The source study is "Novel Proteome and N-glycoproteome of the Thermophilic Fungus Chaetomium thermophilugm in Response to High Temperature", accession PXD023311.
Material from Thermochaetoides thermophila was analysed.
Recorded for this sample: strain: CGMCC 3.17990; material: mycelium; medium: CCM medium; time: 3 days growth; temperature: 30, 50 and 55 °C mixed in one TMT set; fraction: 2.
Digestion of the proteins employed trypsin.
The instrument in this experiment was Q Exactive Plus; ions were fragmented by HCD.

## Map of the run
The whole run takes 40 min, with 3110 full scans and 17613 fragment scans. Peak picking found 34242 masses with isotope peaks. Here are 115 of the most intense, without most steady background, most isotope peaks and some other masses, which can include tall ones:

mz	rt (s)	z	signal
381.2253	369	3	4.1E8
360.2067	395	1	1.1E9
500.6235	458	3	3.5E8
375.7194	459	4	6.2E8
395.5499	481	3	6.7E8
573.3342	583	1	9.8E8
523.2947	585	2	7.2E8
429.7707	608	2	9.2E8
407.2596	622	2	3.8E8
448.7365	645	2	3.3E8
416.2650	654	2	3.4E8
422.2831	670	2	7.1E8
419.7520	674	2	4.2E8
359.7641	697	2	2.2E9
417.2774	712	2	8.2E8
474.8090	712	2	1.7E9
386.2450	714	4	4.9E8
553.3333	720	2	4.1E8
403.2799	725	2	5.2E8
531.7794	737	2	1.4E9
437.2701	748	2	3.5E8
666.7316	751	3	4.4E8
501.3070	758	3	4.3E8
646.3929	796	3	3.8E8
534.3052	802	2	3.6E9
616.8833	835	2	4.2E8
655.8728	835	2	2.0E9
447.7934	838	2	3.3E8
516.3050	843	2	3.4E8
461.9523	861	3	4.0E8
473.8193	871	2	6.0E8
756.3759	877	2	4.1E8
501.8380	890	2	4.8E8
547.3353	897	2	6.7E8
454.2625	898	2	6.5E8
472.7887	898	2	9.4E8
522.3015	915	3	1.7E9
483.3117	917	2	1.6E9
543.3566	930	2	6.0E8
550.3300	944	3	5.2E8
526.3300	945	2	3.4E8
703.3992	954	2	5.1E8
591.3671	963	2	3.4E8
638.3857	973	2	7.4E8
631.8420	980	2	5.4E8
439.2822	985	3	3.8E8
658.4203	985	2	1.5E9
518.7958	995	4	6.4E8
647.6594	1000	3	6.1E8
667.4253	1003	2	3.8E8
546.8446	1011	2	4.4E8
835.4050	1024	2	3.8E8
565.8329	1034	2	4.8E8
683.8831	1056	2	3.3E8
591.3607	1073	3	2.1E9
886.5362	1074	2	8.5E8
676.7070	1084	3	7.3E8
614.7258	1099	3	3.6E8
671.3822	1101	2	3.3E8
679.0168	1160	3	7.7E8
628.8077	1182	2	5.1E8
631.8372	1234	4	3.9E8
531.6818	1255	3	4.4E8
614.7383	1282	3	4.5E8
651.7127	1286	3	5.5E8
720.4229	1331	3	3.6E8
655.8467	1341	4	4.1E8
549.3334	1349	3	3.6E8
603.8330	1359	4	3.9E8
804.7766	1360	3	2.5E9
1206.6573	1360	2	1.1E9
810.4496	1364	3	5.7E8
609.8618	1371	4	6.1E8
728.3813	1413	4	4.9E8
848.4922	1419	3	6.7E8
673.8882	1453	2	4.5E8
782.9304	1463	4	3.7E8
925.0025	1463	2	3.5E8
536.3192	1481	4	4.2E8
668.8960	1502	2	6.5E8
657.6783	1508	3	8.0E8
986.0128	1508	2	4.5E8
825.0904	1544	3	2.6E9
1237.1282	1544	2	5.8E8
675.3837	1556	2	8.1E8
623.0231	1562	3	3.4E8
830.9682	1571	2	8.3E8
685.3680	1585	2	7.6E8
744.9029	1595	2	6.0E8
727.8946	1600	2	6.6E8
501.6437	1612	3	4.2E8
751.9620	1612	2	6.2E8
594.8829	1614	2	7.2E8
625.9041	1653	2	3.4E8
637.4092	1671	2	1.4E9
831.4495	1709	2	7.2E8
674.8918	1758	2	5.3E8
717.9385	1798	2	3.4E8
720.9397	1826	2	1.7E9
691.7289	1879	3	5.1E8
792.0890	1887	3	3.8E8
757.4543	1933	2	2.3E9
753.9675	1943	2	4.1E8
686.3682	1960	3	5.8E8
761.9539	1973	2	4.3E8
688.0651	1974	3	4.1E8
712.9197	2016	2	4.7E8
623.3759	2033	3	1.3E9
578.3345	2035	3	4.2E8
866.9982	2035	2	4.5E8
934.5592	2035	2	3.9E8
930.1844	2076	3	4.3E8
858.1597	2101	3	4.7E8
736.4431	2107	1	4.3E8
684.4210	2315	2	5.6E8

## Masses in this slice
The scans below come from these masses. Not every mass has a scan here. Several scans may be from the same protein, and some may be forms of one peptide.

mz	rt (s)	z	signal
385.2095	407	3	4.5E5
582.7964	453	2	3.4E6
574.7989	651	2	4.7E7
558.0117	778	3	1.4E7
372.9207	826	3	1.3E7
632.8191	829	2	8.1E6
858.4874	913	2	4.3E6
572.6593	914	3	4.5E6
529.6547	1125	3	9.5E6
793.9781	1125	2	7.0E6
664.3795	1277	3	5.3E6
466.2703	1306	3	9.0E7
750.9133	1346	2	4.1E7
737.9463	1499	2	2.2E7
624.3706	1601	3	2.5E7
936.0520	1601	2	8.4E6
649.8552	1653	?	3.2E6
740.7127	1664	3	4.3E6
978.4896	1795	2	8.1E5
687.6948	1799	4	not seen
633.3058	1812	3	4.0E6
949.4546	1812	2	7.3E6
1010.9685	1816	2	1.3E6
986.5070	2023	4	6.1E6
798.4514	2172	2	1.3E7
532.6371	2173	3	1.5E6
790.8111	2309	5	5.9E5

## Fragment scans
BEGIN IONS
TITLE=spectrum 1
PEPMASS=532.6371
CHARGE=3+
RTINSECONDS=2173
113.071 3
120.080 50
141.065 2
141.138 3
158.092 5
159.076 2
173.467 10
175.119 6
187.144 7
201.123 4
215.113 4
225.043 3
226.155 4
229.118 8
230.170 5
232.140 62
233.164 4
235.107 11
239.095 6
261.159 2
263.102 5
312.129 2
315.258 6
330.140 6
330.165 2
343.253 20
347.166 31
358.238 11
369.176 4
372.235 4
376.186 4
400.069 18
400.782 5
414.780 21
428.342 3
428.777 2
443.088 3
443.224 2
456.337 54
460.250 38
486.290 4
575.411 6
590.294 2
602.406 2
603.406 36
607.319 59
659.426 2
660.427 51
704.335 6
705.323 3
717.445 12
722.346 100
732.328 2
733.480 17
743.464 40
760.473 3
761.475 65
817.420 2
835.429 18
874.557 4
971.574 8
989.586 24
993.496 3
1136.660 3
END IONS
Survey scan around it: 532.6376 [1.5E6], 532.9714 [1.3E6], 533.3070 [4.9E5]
Fragment ions:
- y_1 +R, 175.12
- y_2 +G, 232.14
- y_3 +D, 347.17
- y_4 +L, 460.25
- y_5 +F, 607.32
- y_6 +D, 722.35
- y_7 +L, 835.43
- y_9 +GT, 993.50
- b_1 +[TMT6plex]-L, 343.25
- b_2 +L, 456.34
- b_3 +F, 603.41
- b_4 +G, 660.43
- b_5 +T, 761.48
- b_6 +L, 874.56
- b_7 +D, 989.59
- b_8 +F, 1136.66
- y_1-NH3, 158.09
- y_2-NH3, 215.11
- y_3-NH3, 330.14
- y_4-NH3, 443.22
- y_5-NH3, 590.29
- y_6-H2O, 704.34
- y_6-NH3, 705.32
- y_7-H2O, 817.42
- b_5-H2O, 743.46
- b_7-H2O, 971.57
- a_1, 315.26
- a_2, 428.34
- a_3, 575.41
- a_5, 733.48
- int. GT-H2O, 141.07
- int. GT, 159.08
- int. LD-CO, 201.12
- int. LD, 229.12
- int. LF-CO, 233.16
- int. DF-CO, 235.11
- int. LF, 261.16
- int. DF, 263.10
- int. TLD, 330.17
- int. LDF, 376.19
- imm F, 120.08
- tag ion, 230.17
Likeliest peptide: [TMT6plex]-LLFGTLDFLDGR (near certain)
From: Gamma subunit-like protein (CTHT_0045210, G0S9B3, Chaetomium thermophilum)

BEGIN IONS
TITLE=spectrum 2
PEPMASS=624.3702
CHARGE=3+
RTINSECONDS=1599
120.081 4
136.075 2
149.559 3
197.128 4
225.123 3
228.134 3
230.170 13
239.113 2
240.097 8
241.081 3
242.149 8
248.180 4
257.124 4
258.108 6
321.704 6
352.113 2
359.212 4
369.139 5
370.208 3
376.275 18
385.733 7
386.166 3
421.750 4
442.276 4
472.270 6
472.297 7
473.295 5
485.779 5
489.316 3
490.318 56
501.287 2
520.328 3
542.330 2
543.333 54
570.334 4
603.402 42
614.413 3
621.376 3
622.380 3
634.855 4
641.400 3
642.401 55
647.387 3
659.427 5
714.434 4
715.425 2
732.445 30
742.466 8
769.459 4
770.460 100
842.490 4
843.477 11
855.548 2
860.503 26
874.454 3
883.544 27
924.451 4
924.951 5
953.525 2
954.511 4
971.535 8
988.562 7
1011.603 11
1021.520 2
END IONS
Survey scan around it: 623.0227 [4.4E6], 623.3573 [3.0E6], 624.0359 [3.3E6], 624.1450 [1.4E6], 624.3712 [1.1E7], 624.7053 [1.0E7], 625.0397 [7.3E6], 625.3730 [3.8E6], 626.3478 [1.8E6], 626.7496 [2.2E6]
Fragment ions:
- y_1 +K[TMT6plex], 376.28
- y_2 +N, 490.32
- y_3 +I, 603.40
- y_4 +E, 732.45
- y_5 +Q, 860.50
- y_6 +Q, 988.56
- b_1 +[TMT6plex]-E, 359.21
- b_2 +L, 472.30
- b_3 +A, 543.33
- b_4 +V, 642.40
- b_5 +Q, 770.46
- b_6 +I, 883.54
- b_7 +Q, 1011.60
- y_2-NH3, 473.30
- y_4-H2O, 714.43
- y_4-NH3, 715.43
- y_5-H2O, 842.49
- y_5-NH3, 843.48
- y_5-H2O++, 421.75
- y_6-NH3, 971.54
- y_6-H2O++, 485.78
- a_5, 742.47
- a_6, 855.55
- int. VQ, 228.13
- int. QE-H2O, 240.10
- int. QI, 242.15
- int. QQ, 257.12
- int. QE, 258.11
- int. QIQ, 370.21
- int. QQE, 386.17
- tag ion, 230.17
Likeliest peptide: [TMT6plex]-ELAVQIQQEINK[TMT6plex] (near certain)
From: ATP-dependent RNA helicase DBP2 (DBP2, G0SFM2, Chaetomium thermophilum)

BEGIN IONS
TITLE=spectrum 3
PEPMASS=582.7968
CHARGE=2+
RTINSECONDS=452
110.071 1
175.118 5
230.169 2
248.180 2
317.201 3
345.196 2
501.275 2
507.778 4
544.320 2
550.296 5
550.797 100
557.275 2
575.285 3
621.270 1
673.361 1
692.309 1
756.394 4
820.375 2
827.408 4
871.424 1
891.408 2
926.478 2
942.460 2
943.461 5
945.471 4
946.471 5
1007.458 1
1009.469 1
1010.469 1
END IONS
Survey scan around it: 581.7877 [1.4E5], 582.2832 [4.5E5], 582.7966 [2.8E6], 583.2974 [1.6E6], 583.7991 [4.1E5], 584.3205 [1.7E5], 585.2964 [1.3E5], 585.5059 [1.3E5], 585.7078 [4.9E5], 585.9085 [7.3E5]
Fragment ions:
- y_1 +R, 175.12
- y_5, 544.32
- y_6 +E, 673.36
- b_1 +[TMT6plex]-D, 345.20
- b_3 +M[Oxidation]E, 621.27
- b_4 +A, 692.31
- b_5 +Q, 820.38
- b_6 +A, 891.41
- y_7-CH4SO, 756.39
- b_3-CH4SO, 557.28
- b_6-CH4SO, 827.41
- b_7-CH4SO, 926.48
- a_1, 317.20
- prec-CH4SO++, 550.80
- tag ion, 230.17
Likeliest peptide: [TMT6plex]-DM[Oxidation]EAQAVR (very likely)
From: t-SNARE coiled-coil homology domain-containing protein (CTHT_0048070, G0SAW9, Chaetomium thermophilum)

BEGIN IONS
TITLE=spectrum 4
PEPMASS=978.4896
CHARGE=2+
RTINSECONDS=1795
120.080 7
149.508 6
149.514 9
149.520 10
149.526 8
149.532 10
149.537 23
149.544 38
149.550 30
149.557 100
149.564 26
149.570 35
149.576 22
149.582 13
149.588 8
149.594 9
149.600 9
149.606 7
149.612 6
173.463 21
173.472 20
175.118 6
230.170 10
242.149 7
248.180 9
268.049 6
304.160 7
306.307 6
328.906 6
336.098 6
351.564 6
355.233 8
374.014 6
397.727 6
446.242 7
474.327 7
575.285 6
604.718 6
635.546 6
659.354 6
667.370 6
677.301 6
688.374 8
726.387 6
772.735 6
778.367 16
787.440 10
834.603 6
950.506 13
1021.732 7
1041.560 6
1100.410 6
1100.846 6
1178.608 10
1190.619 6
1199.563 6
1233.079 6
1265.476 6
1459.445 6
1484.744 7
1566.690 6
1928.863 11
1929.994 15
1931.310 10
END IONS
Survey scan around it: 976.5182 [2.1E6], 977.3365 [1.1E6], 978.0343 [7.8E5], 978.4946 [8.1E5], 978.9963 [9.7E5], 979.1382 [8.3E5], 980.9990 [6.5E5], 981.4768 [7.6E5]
Fragment ions:
- y_1 +R, 175.12
- y_2 +E, 304.16
- y_6, 778.37
- b_2 +[TMT6plex]-TD, 446.24
- b_3 +E, 575.29
- b_4 +I, 688.37
- b_5 +V, 787.44
- b_6 +Y, 950.51
- b_8 +LD, 1178.61
- imm F, 120.08
- tag ion, 230.17
Likeliest peptide: [TMT6plex]-TDEIVYLDFTPEER (very likely)
From: Helicase-like protein (CTHT_0029490, G0S861, Chaetomium thermophilum)

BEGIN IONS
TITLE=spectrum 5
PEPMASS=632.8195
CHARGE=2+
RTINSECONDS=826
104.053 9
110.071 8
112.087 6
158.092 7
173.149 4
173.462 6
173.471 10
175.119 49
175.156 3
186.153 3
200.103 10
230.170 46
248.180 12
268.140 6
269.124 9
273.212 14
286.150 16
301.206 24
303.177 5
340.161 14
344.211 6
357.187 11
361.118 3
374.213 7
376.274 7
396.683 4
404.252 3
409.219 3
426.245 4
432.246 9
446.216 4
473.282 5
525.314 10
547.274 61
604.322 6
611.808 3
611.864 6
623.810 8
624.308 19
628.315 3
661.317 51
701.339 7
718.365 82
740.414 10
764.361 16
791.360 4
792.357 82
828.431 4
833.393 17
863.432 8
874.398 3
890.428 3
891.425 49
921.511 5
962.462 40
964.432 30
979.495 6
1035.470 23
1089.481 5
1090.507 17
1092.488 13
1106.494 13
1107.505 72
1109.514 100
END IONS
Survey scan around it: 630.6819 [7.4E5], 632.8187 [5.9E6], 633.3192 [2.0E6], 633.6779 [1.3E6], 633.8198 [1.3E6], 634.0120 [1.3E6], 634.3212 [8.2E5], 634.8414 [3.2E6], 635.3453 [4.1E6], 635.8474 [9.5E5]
Fragment ions:
- y_1 +R, 175.12
- y_2 +Q, 303.18
- y_3 +A, 374.21
- y_4 +V, 473.28
- y_5 +M, 604.32
- y_6 +N, 718.37
- y_7 +D, 833.39
- y_8 +M, 964.43
- b_1 +[TMT6plex]-A, 301.21
- b_2 +M, 432.25
- b_3 +D, 547.27
- b_4 +N, 661.32
- b_5 +M, 792.36
- b_6 +V, 891.43
- b_7 +A, 962.46
- y_1-NH3, 158.09
- y_2-NH3, 286.15
- y_3-NH3, 357.19
- y_6-NH3, 701.34
- b_6-NH3, 874.40
- a_1, 273.21
- a_2, 404.25
- a_5, 764.36
- a_6, 863.43
- prec-H2O++, 623.81
- prec-NH3++, 624.31
- int. AQ, 200.10
- int. MDN, 361.12
- imm M, 104.05
- imm R-NH3, 112.09
- tag ion, 230.17
Likeliest peptide: [TMT6plex]-AMDNMVAQR (near certain)
From: Putative vacuolar protein sorting-associated protein (CTHT_0068290, G0SH11, Chaetomium thermophilum)

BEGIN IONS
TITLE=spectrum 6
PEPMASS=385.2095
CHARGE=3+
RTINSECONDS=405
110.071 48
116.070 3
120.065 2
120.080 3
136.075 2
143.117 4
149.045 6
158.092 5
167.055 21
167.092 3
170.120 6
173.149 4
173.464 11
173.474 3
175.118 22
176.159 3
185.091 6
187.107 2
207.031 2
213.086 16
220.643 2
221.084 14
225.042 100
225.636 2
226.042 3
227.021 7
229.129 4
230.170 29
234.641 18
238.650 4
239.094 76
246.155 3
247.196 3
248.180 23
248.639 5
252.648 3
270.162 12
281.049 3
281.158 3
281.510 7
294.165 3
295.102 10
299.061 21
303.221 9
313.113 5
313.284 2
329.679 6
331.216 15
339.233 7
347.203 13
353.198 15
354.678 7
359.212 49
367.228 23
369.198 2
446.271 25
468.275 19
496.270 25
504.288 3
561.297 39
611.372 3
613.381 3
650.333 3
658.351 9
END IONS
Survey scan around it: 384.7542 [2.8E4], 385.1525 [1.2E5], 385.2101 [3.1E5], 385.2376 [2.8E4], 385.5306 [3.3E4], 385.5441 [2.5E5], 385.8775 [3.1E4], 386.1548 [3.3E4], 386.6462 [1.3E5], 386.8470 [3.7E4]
Fragment ions:
- y_1 +R, 175.12
- y_2 +A, 246.16
- y_3 +T, 347.20
- y_4 +V, 446.27
- y_5 +N[Deamidated], 561.30
- y_6 +P, 658.35
- y_6++, 329.68
- b_1 +[TMT6plex]-E, 359.21
- b_2 +H, 496.27
- b_2++, 248.64
- b_4++ +PN[Deamidated], 354.68
- y_1-NH3, 158.09
- y_2-NH3, 229.13
- a_1, 331.22
- a_2, 468.28
- imm H, 110.07
- tag ion, 230.17
Likeliest peptide: [TMT6plex]-EHPN[Deamidated]VTAR (near certain)
From: ATP-dependent RNA helicase DBP2 (DBP2, G0SFM2, Chaetomium thermophilum)

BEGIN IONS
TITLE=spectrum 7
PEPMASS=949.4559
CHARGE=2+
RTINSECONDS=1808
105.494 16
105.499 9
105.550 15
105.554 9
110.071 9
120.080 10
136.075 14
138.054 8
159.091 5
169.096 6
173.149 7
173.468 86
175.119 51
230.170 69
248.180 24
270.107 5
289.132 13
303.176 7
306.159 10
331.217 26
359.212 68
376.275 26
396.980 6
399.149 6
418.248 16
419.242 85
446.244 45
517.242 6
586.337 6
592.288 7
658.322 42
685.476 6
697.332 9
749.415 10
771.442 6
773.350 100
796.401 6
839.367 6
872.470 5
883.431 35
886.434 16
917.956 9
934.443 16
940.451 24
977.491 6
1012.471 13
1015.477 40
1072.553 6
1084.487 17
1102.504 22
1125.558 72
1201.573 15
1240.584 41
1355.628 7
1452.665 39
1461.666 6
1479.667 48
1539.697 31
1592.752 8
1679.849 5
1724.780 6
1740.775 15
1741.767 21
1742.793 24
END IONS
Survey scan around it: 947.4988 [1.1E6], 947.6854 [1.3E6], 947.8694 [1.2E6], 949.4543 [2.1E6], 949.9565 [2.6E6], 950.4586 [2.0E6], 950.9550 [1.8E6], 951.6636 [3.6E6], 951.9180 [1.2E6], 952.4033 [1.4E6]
Fragment ions:
- y_1 +R, 175.12
- y_2 +M, 306.16
- y_3 +I, 419.24
- y_5 +YD, 697.33
- y_6 +V, 796.40
- y_7 +S, 883.43
- y_8 +E, 1012.47
- y_9 +L, 1125.56
- y_10 +D, 1240.58
- y_12 +PD, 1452.67
- y_13 +S, 1539.70
- b_1 +[TMT6plex]-E, 359.21
- b_2 +S, 446.24
- b_4 +PD, 658.32
- b_5 +D, 773.35
- b_6 +L, 886.43
- b_7 +E, 1015.48
- b_8 +S, 1102.50
- b_9 +V, 1201.57
- b_11 +YD, 1479.67
- b_12 +I, 1592.75
- y_2-NH3, 289.13
- y_4-NH3, 517.24
- b_8-H2O, 1084.49
- b_11-H2O, 1461.67
- a_1, 331.22
- a_2, 418.25
- prec-H2O++, 940.45
- imm Y, 136.08
- tag ion, 230.17
Likeliest peptide: [TMT6plex]-ESPDDLESVYDIMR (near certain)
From: Extracellular membrane protein CFEM domain-containing protein (CTHT_0035170, G0S6Q0, Chaetomium thermophilum)

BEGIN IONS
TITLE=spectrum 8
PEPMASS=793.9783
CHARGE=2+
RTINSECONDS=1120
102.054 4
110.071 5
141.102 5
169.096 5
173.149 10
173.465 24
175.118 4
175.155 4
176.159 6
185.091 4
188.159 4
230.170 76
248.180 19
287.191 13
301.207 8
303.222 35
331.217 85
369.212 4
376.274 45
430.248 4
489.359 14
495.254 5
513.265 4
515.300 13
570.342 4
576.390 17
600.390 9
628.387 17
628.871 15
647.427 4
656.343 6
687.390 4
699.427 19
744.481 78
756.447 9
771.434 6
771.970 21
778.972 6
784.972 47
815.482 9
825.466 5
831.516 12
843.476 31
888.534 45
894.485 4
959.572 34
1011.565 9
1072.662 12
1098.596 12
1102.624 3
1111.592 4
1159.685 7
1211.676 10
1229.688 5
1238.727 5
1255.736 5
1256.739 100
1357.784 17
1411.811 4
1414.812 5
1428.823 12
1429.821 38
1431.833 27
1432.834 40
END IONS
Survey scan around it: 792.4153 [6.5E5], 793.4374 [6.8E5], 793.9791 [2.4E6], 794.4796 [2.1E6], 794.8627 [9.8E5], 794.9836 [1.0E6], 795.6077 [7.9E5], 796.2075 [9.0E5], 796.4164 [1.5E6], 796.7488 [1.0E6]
Fragment ions:
- y_1 +K[TMT6plex], 376.27
- y_2 +I, 489.36
- y_3 +S, 576.39
- y_4 +A, 647.43
- y_5 +P, 744.48
- y_6 +S, 831.52
- y_7 +G, 888.53
- y_8 +A, 959.57
- y_9 +L, 1072.66
- y_10 +S, 1159.69
- y_11 +P, 1256.74
- y_11++, 628.87
- b_1 +[TMT6plex]-T, 331.22
- b_3 +PS, 515.30
- b_4 +L, 628.39
- b_5 +A, 699.43
- b_6 +G, 756.45
- b_7 +S, 843.48
- b_9 +PA, 1011.57
- b_10 +S, 1098.60
- b_11 +I, 1211.68
- y_11-H2O, 1238.73
- b_7-H2O, 825.47
- a_1, 303.22
- a_4, 600.39
- a_7, 815.48
- prec-H2O++, 784.97
- int. PA-CO, 141.10
- int. PA, 169.10
- int. PS, 185.09
- int. PSLA, 369.21
- int. PSLAGS, 513.27
- tag ion, 230.17
Likeliest peptide: [TMT6plex]-TPSLAGSPASIK[TMT6plex] (near certain)
From: Nucleoporin POM34 (POM34, G0S7R3, Chaetomium thermophilum)

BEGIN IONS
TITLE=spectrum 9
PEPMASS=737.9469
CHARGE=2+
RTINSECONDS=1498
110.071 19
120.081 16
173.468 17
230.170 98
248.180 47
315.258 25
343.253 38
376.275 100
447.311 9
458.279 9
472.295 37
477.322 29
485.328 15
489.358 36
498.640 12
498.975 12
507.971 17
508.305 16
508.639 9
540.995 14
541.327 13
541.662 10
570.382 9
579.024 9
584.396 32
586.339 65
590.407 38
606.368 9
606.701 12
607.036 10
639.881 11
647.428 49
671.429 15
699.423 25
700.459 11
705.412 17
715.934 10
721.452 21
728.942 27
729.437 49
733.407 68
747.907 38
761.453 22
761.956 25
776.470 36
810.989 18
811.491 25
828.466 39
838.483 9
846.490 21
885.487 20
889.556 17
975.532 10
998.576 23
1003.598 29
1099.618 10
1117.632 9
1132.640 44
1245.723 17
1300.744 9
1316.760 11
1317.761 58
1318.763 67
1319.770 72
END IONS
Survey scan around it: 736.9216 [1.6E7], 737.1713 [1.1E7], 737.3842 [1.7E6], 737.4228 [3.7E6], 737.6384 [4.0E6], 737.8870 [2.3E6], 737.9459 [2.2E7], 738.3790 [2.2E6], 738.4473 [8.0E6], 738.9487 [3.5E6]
Fragment ions:
- y_1 +K[TMT6plex], 376.28
- y_2 +T, 477.32
- y_3 +L, 590.41
- y_4 +G, 647.43
- y_5 +E, 776.47
- y_6 +L, 889.56
- y_7 +N, 1003.60
- y_8 +E, 1132.64
- b_1 +[TMT6plex]-I, 343.25
- b_2 +E, 472.30
- b_3 +N, 586.34
- b_4 +L, 699.42
- b_5 +E, 828.47
- b_6 +G, 885.49
- b_7 +L, 998.58
- b_8 +T, 1099.62
- a_1, 315.26
- a_4, 671.43
- prec-H2O++, 728.94
- prec-NH3++, 729.44
- tag ion, 230.17
Likeliest peptide: [TMT6plex]-IENLEGLTK[TMT6plex] (near certain)
From: Protein phosphatase 1 regulatory subunit 7 (CTHT_0056940, G0SCE6, Chaetomium thermophilum)

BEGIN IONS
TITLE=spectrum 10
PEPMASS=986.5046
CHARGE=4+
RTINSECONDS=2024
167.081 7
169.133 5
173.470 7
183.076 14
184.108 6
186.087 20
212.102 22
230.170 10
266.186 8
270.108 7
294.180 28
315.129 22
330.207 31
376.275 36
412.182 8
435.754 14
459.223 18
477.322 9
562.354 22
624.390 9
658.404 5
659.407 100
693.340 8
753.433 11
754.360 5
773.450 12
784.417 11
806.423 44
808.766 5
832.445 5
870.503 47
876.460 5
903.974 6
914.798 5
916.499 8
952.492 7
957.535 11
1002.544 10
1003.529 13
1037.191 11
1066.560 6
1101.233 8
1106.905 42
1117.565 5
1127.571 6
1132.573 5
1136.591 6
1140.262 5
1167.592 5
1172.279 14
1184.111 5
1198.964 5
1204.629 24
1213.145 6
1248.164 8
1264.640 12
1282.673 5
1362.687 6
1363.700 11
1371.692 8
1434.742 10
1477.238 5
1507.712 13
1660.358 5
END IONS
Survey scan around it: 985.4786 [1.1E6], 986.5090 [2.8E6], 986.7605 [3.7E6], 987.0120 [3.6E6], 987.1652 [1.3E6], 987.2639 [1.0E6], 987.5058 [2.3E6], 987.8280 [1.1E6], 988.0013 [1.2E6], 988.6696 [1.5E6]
Fragment ions: nothing assigned
Likeliest peptide: no reliable match

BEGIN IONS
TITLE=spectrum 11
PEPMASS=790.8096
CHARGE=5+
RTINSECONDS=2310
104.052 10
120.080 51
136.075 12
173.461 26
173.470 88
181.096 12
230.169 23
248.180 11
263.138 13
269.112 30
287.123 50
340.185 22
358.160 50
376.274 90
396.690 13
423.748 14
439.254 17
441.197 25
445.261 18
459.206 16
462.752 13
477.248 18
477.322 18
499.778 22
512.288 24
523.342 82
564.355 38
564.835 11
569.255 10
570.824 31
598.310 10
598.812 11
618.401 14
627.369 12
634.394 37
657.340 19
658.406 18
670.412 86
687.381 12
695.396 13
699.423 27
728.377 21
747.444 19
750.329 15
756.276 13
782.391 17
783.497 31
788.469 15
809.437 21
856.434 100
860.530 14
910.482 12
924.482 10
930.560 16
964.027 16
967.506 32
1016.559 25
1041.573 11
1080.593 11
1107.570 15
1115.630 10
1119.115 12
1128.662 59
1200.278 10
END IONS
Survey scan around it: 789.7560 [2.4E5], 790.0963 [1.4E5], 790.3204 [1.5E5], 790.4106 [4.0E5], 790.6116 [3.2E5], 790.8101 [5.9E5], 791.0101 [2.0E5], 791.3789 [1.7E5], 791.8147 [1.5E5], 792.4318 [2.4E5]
Fragment ions:
- y_1 +K[TMT6plex], 376.27
- y_2 +T, 477.32
- y_3 +S, 564.36
- y_4 +M, 695.40
- y_6 +GG, 809.44
- y_7 +T, 910.48
- y_8 +G, 967.51
- y_9 +L, 1080.59
- b_2 +[TMT6plex]-TN, 445.26
- b_4 +PD, 657.34
- b_5 +A, 728.38
- b_6 +Q, 856.43
- int. PIE, 340.19
- int. EDI, 358.16
- int. PIEV, 439.25
- imm M, 104.05
- tag ion, 230.17
Likeliest peptide: [TMT6plex]-TNPDAQPIEVVEDIGSLVADVSSAGSSLGTGGMSTK[TMT6plex] with an M+2 precursor (very likely)
From: Glutamate 5-kinase-like protein (CTHT_0022420, G0S436, Chaetomium thermophilum)

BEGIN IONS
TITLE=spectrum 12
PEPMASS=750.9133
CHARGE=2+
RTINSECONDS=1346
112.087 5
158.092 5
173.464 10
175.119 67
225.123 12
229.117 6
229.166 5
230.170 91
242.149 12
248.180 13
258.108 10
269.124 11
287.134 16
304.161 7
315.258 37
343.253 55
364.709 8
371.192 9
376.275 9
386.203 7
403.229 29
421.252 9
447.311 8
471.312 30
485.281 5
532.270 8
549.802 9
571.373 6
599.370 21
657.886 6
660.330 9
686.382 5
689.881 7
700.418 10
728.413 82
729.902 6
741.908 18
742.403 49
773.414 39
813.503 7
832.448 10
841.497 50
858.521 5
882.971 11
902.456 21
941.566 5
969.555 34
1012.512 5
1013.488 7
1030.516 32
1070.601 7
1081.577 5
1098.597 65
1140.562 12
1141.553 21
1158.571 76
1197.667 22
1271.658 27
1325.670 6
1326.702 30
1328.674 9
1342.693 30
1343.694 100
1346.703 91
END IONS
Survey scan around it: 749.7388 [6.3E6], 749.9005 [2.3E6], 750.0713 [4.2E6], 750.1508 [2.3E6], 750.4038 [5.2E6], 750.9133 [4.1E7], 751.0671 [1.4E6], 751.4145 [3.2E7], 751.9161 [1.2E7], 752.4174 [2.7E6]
Fragment ions:
- y_1 +R, 175.12
- y_2 +E, 304.16
- y_3 +V, 403.23
- y_4 +E, 532.27
- y_5 +Q, 660.33
- y_6 +L, 773.41
- y_7 +E, 902.46
- y_8 +Q, 1030.52
- y_9 +Q, 1158.57
- b_1 +[TMT6plex]-I, 343.25
- b_2 +Q, 471.31
- b_3 +Q, 599.37
- b_4 +E, 728.41
- b_5 +L, 841.50
- b_6 +Q, 969.56
- b_7 +E, 1098.60
- b_8 +V, 1197.67
- b_9 +E, 1326.70
- y_1-NH3, 158.09
- y_2-NH3, 287.13
- y_3-NH3, 386.20
- y_8-H2O, 1012.51
- y_8-NH3, 1013.49
- y_9-H2O, 1140.56
- y_9-NH3, 1141.55
- b_7-NH3, 1081.58
- a_1, 315.26
- a_3, 571.37
- a_4, 700.42
- a_5, 813.50
- a_6, 941.57
- a_7, 1070.60
- prec-H2O++, 741.91
- prec-NH3++, 742.40
- int. EV, 229.12
- int. LQ, 242.15
- int. QE, 258.11
- int. QEL, 371.19
- imm R-NH3, 112.09
- tag ion, 230.17
Likeliest peptide: [TMT6plex]-IQQELQEVER (near certain)
From: t-SNARE coiled-coil homology domain-containing protein (CTHT_0048070, G0SAW9, Chaetomium thermophilum)

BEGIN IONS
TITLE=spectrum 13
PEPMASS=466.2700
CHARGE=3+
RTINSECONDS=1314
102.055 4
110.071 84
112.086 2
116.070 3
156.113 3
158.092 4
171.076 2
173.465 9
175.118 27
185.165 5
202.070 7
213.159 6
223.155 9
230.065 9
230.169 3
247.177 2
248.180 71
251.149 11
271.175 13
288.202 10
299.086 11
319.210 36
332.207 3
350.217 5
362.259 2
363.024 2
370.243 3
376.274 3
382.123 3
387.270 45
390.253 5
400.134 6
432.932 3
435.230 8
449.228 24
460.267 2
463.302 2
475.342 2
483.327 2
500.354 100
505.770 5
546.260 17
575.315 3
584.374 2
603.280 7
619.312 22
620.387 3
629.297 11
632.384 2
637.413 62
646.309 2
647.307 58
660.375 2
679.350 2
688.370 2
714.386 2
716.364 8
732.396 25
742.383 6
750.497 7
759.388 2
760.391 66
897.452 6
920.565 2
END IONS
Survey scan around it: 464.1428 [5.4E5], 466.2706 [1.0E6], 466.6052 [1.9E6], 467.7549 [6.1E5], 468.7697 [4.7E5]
Fragment ions:
- y_1 +R, 175.12
- y_2 +L, 288.20
- y_3 +V, 387.27
- y_4 +I, 500.35
- y_5 +H, 637.41
- y_5++, 319.21
- b_4, 760.39
- b_5++ +H, 449.23
- b_6++ +I, 505.77
- y_1-NH3, 158.09
- y_2-NH3, 271.18
- y_3-NH3, 370.24
- y_4-NH3, 483.33
- y_5-NH3, 620.39
- prec-H2O+++, 460.27
- int. IV-CO, 185.17
- int. IV, 213.16
- int. HI-CO, 223.16
- int. HI, 251.15
- int. HIV, 350.22
- int. HIVL, 463.30
- imm H, 110.07
- imm R-NH3, 112.09
- tag ion, 230.17
Likeliest peptide: [TMT6plex]-INMD[Carbamidomethyl]HIVLR (toss-up) / [TMT6plex]-INM[Carbamidomethyl]DHIVLR (long shot)
From: arginyltransferase (CTHT_0005730, G0RY79, Chaetomium thermophilum), if the peptide is right

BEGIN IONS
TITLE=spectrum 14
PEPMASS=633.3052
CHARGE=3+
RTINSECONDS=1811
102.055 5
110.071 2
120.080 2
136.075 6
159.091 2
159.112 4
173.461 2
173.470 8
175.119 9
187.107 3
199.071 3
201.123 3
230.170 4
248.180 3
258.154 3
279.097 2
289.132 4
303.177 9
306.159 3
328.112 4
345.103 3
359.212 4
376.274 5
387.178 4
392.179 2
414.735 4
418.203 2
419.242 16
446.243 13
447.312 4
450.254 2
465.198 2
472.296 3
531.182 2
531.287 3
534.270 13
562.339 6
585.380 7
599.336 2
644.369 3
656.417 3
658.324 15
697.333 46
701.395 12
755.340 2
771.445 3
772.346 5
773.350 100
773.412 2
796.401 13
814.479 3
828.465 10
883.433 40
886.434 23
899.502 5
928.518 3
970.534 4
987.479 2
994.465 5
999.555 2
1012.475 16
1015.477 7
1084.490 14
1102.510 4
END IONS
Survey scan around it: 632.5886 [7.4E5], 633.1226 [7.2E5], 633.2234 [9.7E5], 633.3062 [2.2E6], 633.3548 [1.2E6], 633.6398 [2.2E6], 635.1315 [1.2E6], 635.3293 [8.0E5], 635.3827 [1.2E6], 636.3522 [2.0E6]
The same neutral mass as scan 7, at another charge and at about the same time. Shared peaks include that scan's b_8, y_1, y_2, y_3, y_5, y_6, y_7 and y_8.
Fragment ions:
- y_1 +R, 175.12
- y_2 +M, 306.16
- y_3 +I, 419.24
- y_4 +D, 534.27
- y_5 +Y, 697.33
- y_6 +V, 796.40
- y_7 +S, 883.43
- y_8 +E, 1012.48
- b_1 +[TMT6plex]-E, 359.21
- b_2 +S, 446.24
- b_4 +PD, 658.32
- b_5 +D, 773.35
- b_6 +L, 886.43
- b_7 +E, 1015.48
- b_8 +S, 1102.51
- y_2-NH3, 289.13
- y_8-H2O, 994.47
- b_5-H2O, 755.34
- b_8-H2O, 1084.49
- a_7, 987.48
- int. SV-CO, 159.11
- int. SV, 187.11
- int. YD, 279.10
- int. PDD, 328.11
- int. YDI, 392.18
- int. SVYD, 465.20
- imm E, 102.06
- imm Y, 136.08
- tag ion, 230.17
Likeliest peptide: [TMT6plex]-ESPDDLESVYDIMR (near certain)
From: Extracellular membrane protein CFEM domain-containing protein (CTHT_0035170, G0S6Q0, Chaetomium thermophilum)

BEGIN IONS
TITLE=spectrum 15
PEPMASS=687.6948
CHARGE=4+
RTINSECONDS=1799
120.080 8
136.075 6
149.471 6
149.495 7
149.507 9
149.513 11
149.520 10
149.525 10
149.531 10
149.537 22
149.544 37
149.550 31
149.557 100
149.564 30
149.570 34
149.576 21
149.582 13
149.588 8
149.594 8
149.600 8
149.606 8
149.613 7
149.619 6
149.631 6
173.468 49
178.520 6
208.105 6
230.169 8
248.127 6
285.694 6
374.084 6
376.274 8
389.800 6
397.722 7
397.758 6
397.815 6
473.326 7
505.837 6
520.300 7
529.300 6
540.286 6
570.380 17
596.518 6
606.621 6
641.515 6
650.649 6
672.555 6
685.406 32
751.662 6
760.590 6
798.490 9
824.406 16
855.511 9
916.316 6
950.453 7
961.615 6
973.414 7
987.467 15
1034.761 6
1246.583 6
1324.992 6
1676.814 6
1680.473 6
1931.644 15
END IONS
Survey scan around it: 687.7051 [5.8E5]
Fragment ions: nothing assigned
Likeliest peptide: unassigned

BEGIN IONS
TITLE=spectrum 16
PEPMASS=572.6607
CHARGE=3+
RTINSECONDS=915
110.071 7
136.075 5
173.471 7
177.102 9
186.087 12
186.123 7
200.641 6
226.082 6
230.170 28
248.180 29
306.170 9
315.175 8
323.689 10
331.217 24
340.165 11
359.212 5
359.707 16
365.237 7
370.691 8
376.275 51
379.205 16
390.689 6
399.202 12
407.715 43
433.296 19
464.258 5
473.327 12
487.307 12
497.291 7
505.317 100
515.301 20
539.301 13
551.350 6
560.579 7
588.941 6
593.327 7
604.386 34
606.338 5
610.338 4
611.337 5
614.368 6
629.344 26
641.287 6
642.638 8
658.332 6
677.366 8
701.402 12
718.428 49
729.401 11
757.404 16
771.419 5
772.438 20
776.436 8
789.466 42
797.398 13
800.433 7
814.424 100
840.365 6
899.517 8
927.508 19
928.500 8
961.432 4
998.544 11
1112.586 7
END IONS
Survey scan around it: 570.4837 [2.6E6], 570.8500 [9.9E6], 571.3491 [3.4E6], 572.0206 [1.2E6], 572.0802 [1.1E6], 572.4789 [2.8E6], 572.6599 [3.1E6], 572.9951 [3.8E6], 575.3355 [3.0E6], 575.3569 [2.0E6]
Fragment ions:
- y_1 +K[TMT6plex], 376.28
- y_2 +E, 505.32
- y_3 +V, 604.39
- y_4 +N, 718.43
- y_5 +A, 789.47
- b_1 +[TMT6plex]-T, 331.22
- b_3 +PS, 515.30
- b_4 +N, 629.34
- b_5 +Q, 757.40
- b_6 +G, 814.42
- b_7 +L, 927.51
- b_8 +A, 998.54
- b_9 +N, 1112.59
- y_4-NH3, 701.40
- y_5-NH3, 772.44
- b_3-H2O, 497.29
- b_4-H2O, 611.34
- b_6-NH3, 797.40
- a_3, 487.31
- a_7, 899.52
- int. QG, 186.09
- tag ion, 230.17
Likeliest peptide: [TMT6plex]-TPSNQGLANVEK[TMT6plex] (near certain)
From: Amino-acid acetyltransferase, mitochondrial (CTHT_0032970, G0S5H4, Chaetomium thermophilum)

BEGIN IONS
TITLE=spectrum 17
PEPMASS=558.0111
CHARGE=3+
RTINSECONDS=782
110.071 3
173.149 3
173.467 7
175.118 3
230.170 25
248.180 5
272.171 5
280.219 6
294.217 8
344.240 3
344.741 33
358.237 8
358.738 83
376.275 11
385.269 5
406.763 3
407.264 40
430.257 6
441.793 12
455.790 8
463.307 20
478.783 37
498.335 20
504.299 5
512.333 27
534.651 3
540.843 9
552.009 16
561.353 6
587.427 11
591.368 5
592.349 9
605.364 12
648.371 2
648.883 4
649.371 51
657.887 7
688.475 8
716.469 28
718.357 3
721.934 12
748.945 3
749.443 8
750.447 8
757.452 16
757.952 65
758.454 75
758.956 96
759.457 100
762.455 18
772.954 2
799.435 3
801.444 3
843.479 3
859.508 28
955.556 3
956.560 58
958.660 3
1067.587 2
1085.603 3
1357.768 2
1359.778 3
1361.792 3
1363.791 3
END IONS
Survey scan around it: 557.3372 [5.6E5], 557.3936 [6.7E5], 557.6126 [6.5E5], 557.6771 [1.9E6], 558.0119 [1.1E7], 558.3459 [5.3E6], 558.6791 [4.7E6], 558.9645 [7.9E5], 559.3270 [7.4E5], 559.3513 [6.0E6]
Fragment ions:
- y_1 +K[TMT6plex], 376.28
- y_2 +S, 463.31
- y_3 +E, 592.35
- y_4 +G, 649.37
- y_5 +L, 762.46
- y_6 +P, 859.51
- y_6++, 430.26
- y_7 +P, 956.56
- y_7++, 478.78
- y_8 +E, 1085.60
- b_1 +[TMT6plex]-K[TMT6plex], 587.43
- b_1++, 294.22
- b_2 +E, 716.47
- b_2++, 358.74
- b_3++ +P, 407.26
- b_4++ +P, 455.79
- b_5++ +L, 512.33
- b_6++ +G, 540.84
- b_7++ +E, 605.36
- b_8++ +S, 648.88
- y_8-H2O, 1067.59
- a_2, 688.48
- prec-H2O+++, 552.01
- tag ion, 230.17
Likeliest peptide: [TMT6plex]-K[TMT6plex]EPPLGESK[TMT6plex] (near certain)
From: Putative vacuolar protein sorting-associated protein (CTHT_0068290, G0SH11, Chaetomium thermophilum)

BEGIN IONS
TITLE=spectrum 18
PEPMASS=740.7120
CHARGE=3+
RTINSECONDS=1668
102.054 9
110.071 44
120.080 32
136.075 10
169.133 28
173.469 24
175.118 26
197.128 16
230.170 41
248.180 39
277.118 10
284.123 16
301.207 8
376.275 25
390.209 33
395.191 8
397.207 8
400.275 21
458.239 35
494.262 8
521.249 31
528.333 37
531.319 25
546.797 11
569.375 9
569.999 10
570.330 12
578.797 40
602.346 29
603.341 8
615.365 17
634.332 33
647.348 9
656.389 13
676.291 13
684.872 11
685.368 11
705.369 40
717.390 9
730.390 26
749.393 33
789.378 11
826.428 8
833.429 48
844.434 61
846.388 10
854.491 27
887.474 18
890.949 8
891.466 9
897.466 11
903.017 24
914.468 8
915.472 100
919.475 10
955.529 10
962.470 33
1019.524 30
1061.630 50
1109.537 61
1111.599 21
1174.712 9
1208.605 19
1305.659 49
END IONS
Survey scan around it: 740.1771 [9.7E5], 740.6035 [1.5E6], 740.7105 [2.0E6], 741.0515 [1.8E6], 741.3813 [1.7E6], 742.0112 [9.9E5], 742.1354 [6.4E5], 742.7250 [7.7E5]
Fragment ions:
- y_1 +R, 175.12
- y_4 +GSA, 390.21
- y_5 +M, 521.25
- y_6 +L, 634.33
- y_7 +A, 705.37
- y_8 +Q, 833.43
- y_9 +E, 962.47
- y_10 +F, 1109.54
- y_11 +V, 1208.61
- y_12 +P, 1305.66
- b_1 +[TMT6plex]-A, 301.21
- b_2 +V, 400.28
- b_3 +Q, 528.33
- b_4 +S, 615.37
- b_5 +N[Deamidated], 730.39
- b_6 +N, 844.43
- b_7 +A, 915.47
- b_9 +PV, 1111.60
- b_6-H2O, 826.43
- b_7-H2O, 897.47
- a_7, 887.47
- int. PV-CO, 169.13
- int. PV, 197.13
- int. FE, 277.12
- imm E, 102.05
- imm F, 120.08
- tag ion, 230.17
Likeliest peptide: [TMT6plex]-AVQSN[Deamidated]NAPVFEQALMGSAR (very likely) / [TMT6plex]-AVQSNN[Deamidated]APVFEQALMGSAR (long shot)
From: t-SNARE coiled-coil homology domain-containing protein (CTHT_0048070, G0SAW9, Chaetomium thermophilum)

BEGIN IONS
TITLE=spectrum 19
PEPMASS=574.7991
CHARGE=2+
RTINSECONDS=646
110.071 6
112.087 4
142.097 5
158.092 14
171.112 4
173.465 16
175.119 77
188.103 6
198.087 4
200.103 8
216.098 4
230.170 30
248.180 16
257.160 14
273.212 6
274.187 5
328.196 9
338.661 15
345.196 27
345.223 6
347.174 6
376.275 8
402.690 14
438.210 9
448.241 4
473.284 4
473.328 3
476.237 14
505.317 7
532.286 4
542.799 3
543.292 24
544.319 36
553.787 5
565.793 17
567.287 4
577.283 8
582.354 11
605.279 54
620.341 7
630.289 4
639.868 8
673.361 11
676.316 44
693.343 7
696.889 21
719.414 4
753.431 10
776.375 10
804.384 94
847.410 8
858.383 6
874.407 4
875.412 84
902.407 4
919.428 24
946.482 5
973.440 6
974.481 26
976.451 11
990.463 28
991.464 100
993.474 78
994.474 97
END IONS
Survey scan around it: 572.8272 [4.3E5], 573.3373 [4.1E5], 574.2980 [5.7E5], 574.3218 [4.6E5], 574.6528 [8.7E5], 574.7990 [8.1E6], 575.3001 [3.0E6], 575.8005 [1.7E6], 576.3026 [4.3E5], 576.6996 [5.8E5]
Against scan 3, the neutral mass is about 16.00 Da lighter. Shared peaks include scan 3's b_1, y_1, y_5 and y_6. Shifted by that mass: scan 3's b_3 to 605.28, b_4 to 676.32, b_6 to 875.41.
Fragment ions:
- y_1 +R, 175.12
- y_2 +V, 274.19
- y_3 +A, 345.22
- y_4 +Q, 473.28
- y_5 +A, 544.32
- y_6 +E, 673.36
- b_1 +[TMT6plex]-D, 345.20
- b_2 +M, 476.24
- b_3 +E, 605.28
- b_4 +A, 676.32
- b_6 +QA, 875.41
- b_7 +V, 974.48
- y_1-NH3, 158.09
- y_2-NH3, 257.16
- y_3-NH3, 328.20
- b_6-NH3, 858.38
- a_2, 448.24
- a_3, 577.28
- a_7, 946.48
- prec-H2O++, 565.79
- int. AV, 171.11
- int. AQ, 200.10
- imm R-NH3, 112.09
- tag ion, 230.17
Likeliest peptide: [TMT6plex]-DMEAQAVR (near certain)
From: t-SNARE coiled-coil homology domain-containing protein (CTHT_0048070, G0SAW9, Chaetomium thermophilum)

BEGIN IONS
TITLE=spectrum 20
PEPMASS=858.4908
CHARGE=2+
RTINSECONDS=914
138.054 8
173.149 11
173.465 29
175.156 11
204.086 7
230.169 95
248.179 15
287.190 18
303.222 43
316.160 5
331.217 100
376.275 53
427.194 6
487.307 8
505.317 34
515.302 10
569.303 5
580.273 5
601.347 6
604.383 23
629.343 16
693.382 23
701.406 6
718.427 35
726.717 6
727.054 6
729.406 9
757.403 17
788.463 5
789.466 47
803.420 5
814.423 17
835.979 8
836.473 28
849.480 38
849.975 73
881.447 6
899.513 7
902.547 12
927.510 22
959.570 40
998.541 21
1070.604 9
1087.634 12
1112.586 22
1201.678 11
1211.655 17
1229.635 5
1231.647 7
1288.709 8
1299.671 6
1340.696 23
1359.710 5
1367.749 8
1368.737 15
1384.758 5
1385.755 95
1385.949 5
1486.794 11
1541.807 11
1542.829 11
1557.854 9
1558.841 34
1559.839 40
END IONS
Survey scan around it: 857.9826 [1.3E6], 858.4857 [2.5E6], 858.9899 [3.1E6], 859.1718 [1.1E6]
The same neutral mass as scan 16, at another charge and at about the same time. The peaks in common include scan 16's b_7, b_8, b_9, y_1, y_2, y_3, y_4 and y_5.
Fragment ions:
- y_1 +K[TMT6plex], 376.28
- y_2 +E, 505.32
- y_3 +V, 604.38
- y_4 +N, 718.43
- y_5 +A, 789.47
- y_6 +L, 902.55
- y_7 +G, 959.57
- y_8 +Q, 1087.63
- y_9 +N, 1201.68
- y_10 +S, 1288.71
- y_11 +P, 1385.76
- y_11++, 693.38
- b_1 +[TMT6plex]-T, 331.22
- b_3 +PS, 515.30
- b_4 +N, 629.34
- b_5 +Q, 757.40
- b_6 +G, 814.42
- b_7 +L, 927.51
- b_8 +A, 998.54
- b_9 +N, 1112.59
- b_10 +V, 1211.66
- b_11 +E, 1340.70
- y_4-NH3, 701.41
- y_8-NH3, 1070.60
- y_11-H2O, 1367.75
- y_11-NH3, 1368.74
- a_1, 303.22
- a_3, 487.31
- a_4, 601.35
- a_5, 729.41
- a_7, 899.51
- prec-H2O++, 849.48
- prec-NH3++, 849.98
- int. PSNQ, 427.19
- tag ion, 230.17
Likeliest peptide: [TMT6plex]-TPSNQGLANVEK[TMT6plex] (near certain)
From: Amino-acid acetyltransferase, mitochondrial (CTHT_0032970, G0S5H4, Chaetomium thermophilum)

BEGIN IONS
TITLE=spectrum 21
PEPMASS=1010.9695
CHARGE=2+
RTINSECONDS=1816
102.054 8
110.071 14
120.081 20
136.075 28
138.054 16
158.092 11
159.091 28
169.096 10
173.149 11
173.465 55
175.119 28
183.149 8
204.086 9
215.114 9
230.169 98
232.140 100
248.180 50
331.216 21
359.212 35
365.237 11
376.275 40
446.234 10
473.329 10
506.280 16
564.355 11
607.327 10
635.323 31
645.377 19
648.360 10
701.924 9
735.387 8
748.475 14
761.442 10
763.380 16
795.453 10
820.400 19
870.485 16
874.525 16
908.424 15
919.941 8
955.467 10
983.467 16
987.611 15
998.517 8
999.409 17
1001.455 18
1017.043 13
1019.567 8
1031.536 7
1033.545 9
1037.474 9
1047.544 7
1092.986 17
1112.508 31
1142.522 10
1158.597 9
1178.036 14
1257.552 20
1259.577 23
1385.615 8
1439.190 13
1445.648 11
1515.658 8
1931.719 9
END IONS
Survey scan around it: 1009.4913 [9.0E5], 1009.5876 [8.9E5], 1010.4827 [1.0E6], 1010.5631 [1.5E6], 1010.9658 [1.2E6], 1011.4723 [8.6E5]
Fragment ions:
- y_1 +R, 175.12
- y_2 +G, 232.14
- y_4 +VD, 446.23
- y_7 +FWE, 908.42
- y_8 +E, 1037.47
- y_10 +GY, 1257.55
- y_11 +Q, 1385.62
- b_1 +[TMT6plex]-E, 359.21
- b_2 +F, 506.28
- b_3 +E, 635.32
- b_4 +Q, 763.38
- b_5 +G, 820.40
- b_6 +Y, 983.47
- b_7 +E, 1112.51
- b_8 +F, 1259.58
- b_9 +W, 1445.65
- y_1-NH3, 158.09
- y_2-NH3, 215.11
- a_1, 331.22
- a_3, 607.33
- a_4, 735.39
- a_6, 955.47
- prec-H2O++, 1001.46
- imm E, 102.05
- imm F, 120.08
- imm Y, 136.08
- imm W, 159.09
- tag ion, 230.17
Likeliest peptide: [TMT6plex]-EFEQGYEFWEVDGR with an M+1 precursor (near certain)
From: Putative F-box protein (CTHT_0061580, G0SFC7, Chaetomium thermophilum)

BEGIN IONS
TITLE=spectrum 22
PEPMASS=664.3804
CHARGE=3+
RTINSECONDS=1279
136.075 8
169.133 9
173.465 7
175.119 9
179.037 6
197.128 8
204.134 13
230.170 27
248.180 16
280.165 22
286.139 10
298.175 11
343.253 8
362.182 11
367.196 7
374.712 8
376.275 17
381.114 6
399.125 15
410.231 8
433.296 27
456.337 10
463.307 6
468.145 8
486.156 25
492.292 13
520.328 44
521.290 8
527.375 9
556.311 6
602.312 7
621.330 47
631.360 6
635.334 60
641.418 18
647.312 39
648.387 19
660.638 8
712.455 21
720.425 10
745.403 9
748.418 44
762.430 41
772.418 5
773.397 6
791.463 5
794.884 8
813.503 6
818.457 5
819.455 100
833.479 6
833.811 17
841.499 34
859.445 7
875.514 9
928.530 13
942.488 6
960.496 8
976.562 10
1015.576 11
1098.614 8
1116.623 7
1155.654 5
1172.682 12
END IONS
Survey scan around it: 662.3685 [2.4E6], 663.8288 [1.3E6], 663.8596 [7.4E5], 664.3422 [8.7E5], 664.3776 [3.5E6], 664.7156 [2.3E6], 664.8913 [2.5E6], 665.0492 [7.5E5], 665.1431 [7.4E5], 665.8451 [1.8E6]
Fragment ions:
- y_1 +K[TMT6plex], 376.28
- y_2 +G, 433.30
- y_3 +S, 520.33
- y_4 +Q, 648.39
- y_5 +N, 762.43
- y_6 +I, 875.51
- y_7 +T, 976.56
- y_9 +PV, 1172.68
- b_3 +[TMT6plex]-GYA, 521.29
- b_4 +N, 635.33
- b_5 +I, 748.42
- b_6 +A, 819.46
- b_8 +PV, 1015.58
- b_9 +T, 1116.62
- y_4-NH3, 631.36
- y_5-NH3, 745.40
- y_9-NH3, 1155.65
- b_9-H2O, 1098.61
- a_5, 720.43
- a_6, 791.46
- int. PV-CO, 169.13
- int. PV, 197.13
- int. PVT-H2O, 280.17
- int. PVT, 298.18
- imm Y, 136.08
- tag ion, 230.17
Likeliest peptide: [TMT6plex]-GYANIAPVTINQSGK[TMT6plex] (near certain)
From: gamma-glutamylcyclotransferase (CTHT_0006380, G0RYE2, Chaetomium thermophilum)

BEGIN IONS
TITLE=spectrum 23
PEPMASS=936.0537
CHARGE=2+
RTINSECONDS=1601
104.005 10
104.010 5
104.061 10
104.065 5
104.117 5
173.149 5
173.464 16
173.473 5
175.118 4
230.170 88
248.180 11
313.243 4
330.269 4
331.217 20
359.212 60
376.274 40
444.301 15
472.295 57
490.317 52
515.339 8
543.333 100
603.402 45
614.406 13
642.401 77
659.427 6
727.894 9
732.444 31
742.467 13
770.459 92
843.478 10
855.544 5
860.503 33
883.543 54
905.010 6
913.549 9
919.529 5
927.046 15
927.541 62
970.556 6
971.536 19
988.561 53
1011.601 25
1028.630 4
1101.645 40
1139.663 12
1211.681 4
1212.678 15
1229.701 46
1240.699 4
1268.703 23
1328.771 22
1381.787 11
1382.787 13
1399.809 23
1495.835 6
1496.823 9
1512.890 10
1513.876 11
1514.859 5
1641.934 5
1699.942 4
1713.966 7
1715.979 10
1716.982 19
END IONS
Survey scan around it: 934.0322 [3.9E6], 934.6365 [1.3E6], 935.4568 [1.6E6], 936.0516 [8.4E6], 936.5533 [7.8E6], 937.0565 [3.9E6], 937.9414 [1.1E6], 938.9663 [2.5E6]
The same neutral mass as scan 2, in a different charge state and at about the same time. Shared peaks include scan 2's b_6, b_7, y_1, y_2, y_3, y_4, y_5 and y_6.
Fragment ions:
- y_1 +K[TMT6plex], 376.27
- y_2 +N, 490.32
- y_3 +I, 603.40
- y_4 +E, 732.44
- y_5 +Q, 860.50
- y_6 +Q, 988.56
- y_7 +I, 1101.65
- y_8 +Q, 1229.70
- y_9 +V, 1328.77
- y_10 +A, 1399.81
- y_11 +L, 1512.89
- b_1 +[TMT6plex]-E, 359.21
- b_2 +L, 472.30
- b_3 +A, 543.33
- b_4 +V, 642.40
- b_5 +Q, 770.46
- b_6 +I, 883.54
- b_7 +Q, 1011.60
- b_8 +Q, 1139.66
- b_9 +E, 1268.70
- b_10 +I, 1381.79
- b_11 +N, 1495.84
- y_5-NH3, 843.48
- y_6-H2O, 970.56
- y_6-NH3, 971.54
- y_8-NH3, 1212.68
- y_10-NH3, 1382.79
- a_1, 331.22
- a_2, 444.30
- a_3, 515.34
- a_4, 614.41
- a_5, 742.47
- a_6, 855.54
- prec-H2O++, 927.05
- prec-NH3++, 927.54
- tag ion, 230.17
Likeliest peptide: [TMT6plex]-ELAVQIQQEINK[TMT6plex] (near certain)
From: ATP-dependent RNA helicase DBP2 (DBP2, G0SFM2, Chaetomium thermophilum)

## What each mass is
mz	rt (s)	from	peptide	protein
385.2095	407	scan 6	[TMT6plex]-EHPN[Deamidated]VTAR	DBP2
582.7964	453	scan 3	[TMT6plex]-DM[Oxidation]EAQAVR	t-SNARE coiled-coil homology domain-containing protein (G0SAW9)
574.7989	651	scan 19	[TMT6plex]-DMEAQAVR	t-SNARE coiled-coil homology domain-containing protein (G0SAW9)
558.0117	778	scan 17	[TMT6plex]-K[TMT6plex]EPPLGESK[TMT6plex]	Putative vacuolar protein sorting-associated protein (G0SH11)
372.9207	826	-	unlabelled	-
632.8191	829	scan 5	[TMT6plex]-AMDNMVAQR	Putative vacuolar protein sorting-associated protein (G0SH11)
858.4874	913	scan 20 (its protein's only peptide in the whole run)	[TMT6plex]-TPSNQGLANVEK[TMT6plex]	Amino-acid acetyltransferase, mitochondrial (G0S5H4) (rests on one peptide)
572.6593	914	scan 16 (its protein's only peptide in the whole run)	[TMT6plex]-TPSNQGLANVEK[TMT6plex]	Amino-acid acetyltransferase, mitochondrial (G0S5H4) (rests on one peptide)
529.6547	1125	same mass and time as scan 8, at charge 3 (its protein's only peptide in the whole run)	[TMT6plex]-TPSLAGSPASIK[TMT6plex]	POM34 (rests on one peptide)
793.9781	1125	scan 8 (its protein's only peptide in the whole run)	[TMT6plex]-TPSLAGSPASIK[TMT6plex]	POM34 (rests on one peptide)
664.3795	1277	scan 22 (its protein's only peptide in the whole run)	[TMT6plex]-GYANIAPVTINQSGK[TMT6plex]	gamma-glutamylcyclotransferase (G0RYE2) (rests on one peptide)
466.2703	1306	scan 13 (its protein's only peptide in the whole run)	[TMT6plex]-INMD[Carbamidomethyl]HIVLR (only a guess)	arginyltransferase (G0RY79), if the peptide is right (rests on one peptide)
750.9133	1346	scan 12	[TMT6plex]-IQQELQEVER	t-SNARE coiled-coil homology domain-containing protein (G0SAW9)
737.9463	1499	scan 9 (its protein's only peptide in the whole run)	[TMT6plex]-IENLEGLTK[TMT6plex]	Protein phosphatase 1 regulatory subunit 7 (G0SCE6) (rests on one peptide)
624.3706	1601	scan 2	[TMT6plex]-ELAVQIQQEINK[TMT6plex]	DBP2
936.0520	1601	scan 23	[TMT6plex]-ELAVQIQQEINK[TMT6plex]	DBP2
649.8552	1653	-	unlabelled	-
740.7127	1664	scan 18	[TMT6plex]-AVQSN[Deamidated]NAPVFEQALMGSAR (site uncertain)	t-SNARE coiled-coil homology domain-containing protein (G0SAW9)
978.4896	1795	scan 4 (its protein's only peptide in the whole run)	[TMT6plex]-TDEIVYLDFTPEER	Helicase-like protein (G0S861) (rests on one peptide)
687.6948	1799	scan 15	unlabelled	-
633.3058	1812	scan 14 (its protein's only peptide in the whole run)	[TMT6plex]-ESPDDLESVYDIMR	Extracellular membrane protein CFEM domain-containing protein (G0S6Q0) (rests on one peptide)
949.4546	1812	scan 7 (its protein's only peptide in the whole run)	[TMT6plex]-ESPDDLESVYDIMR	Extracellular membrane protein CFEM domain-containing protein (G0S6Q0) (rests on one peptide)
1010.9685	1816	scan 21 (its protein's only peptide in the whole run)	[TMT6plex]-EFEQGYEFWEVDGR with an M+1 precursor	Putative F-box protein (G0SFC7) (rests on one peptide)
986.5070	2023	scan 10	unlabelled	-
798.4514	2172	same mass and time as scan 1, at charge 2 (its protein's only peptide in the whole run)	[TMT6plex]-LLFGTLDFLDGR	Gamma subunit-like protein (G0S9B3) (rests on one peptide)
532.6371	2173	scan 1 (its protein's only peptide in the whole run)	[TMT6plex]-LLFGTLDFLDGR	Gamma subunit-like protein (G0S9B3) (rests on one peptide)
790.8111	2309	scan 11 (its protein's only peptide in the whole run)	[TMT6plex]-TNPDAQPIEVVEDIGSLVADVSSAGSSLGTGGMSTK[TMT6plex] with an M+2 precursor	Glutamate 5-kinase-like protein (G0S436) (rests on one peptide)

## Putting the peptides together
- Scans 2, 6 and 23: 2 peptides of ATP-dependent RNA helicase DBP2 (DBP2, G0SFM2, Chaetomium thermophilum). These scans cover residues 96-103 and 213-224 of its 556 residues.
- Scans 3, 12, 18 and 19: 3 peptides of t-SNARE coiled-coil homology domain-containing protein (CTHT_0048070, G0SAW9, Chaetomium thermophilum). These scans cover residues 81-90, 175-182 and 199-217 of its 470 residues.
- Scans 5 and 17: 2 peptides of Putative vacuolar protein sorting-associated protein (CTHT_0068290, G0SH11, Chaetomium thermophilum). These scans cover residues 310-318 and 360-368 of its 589 residues.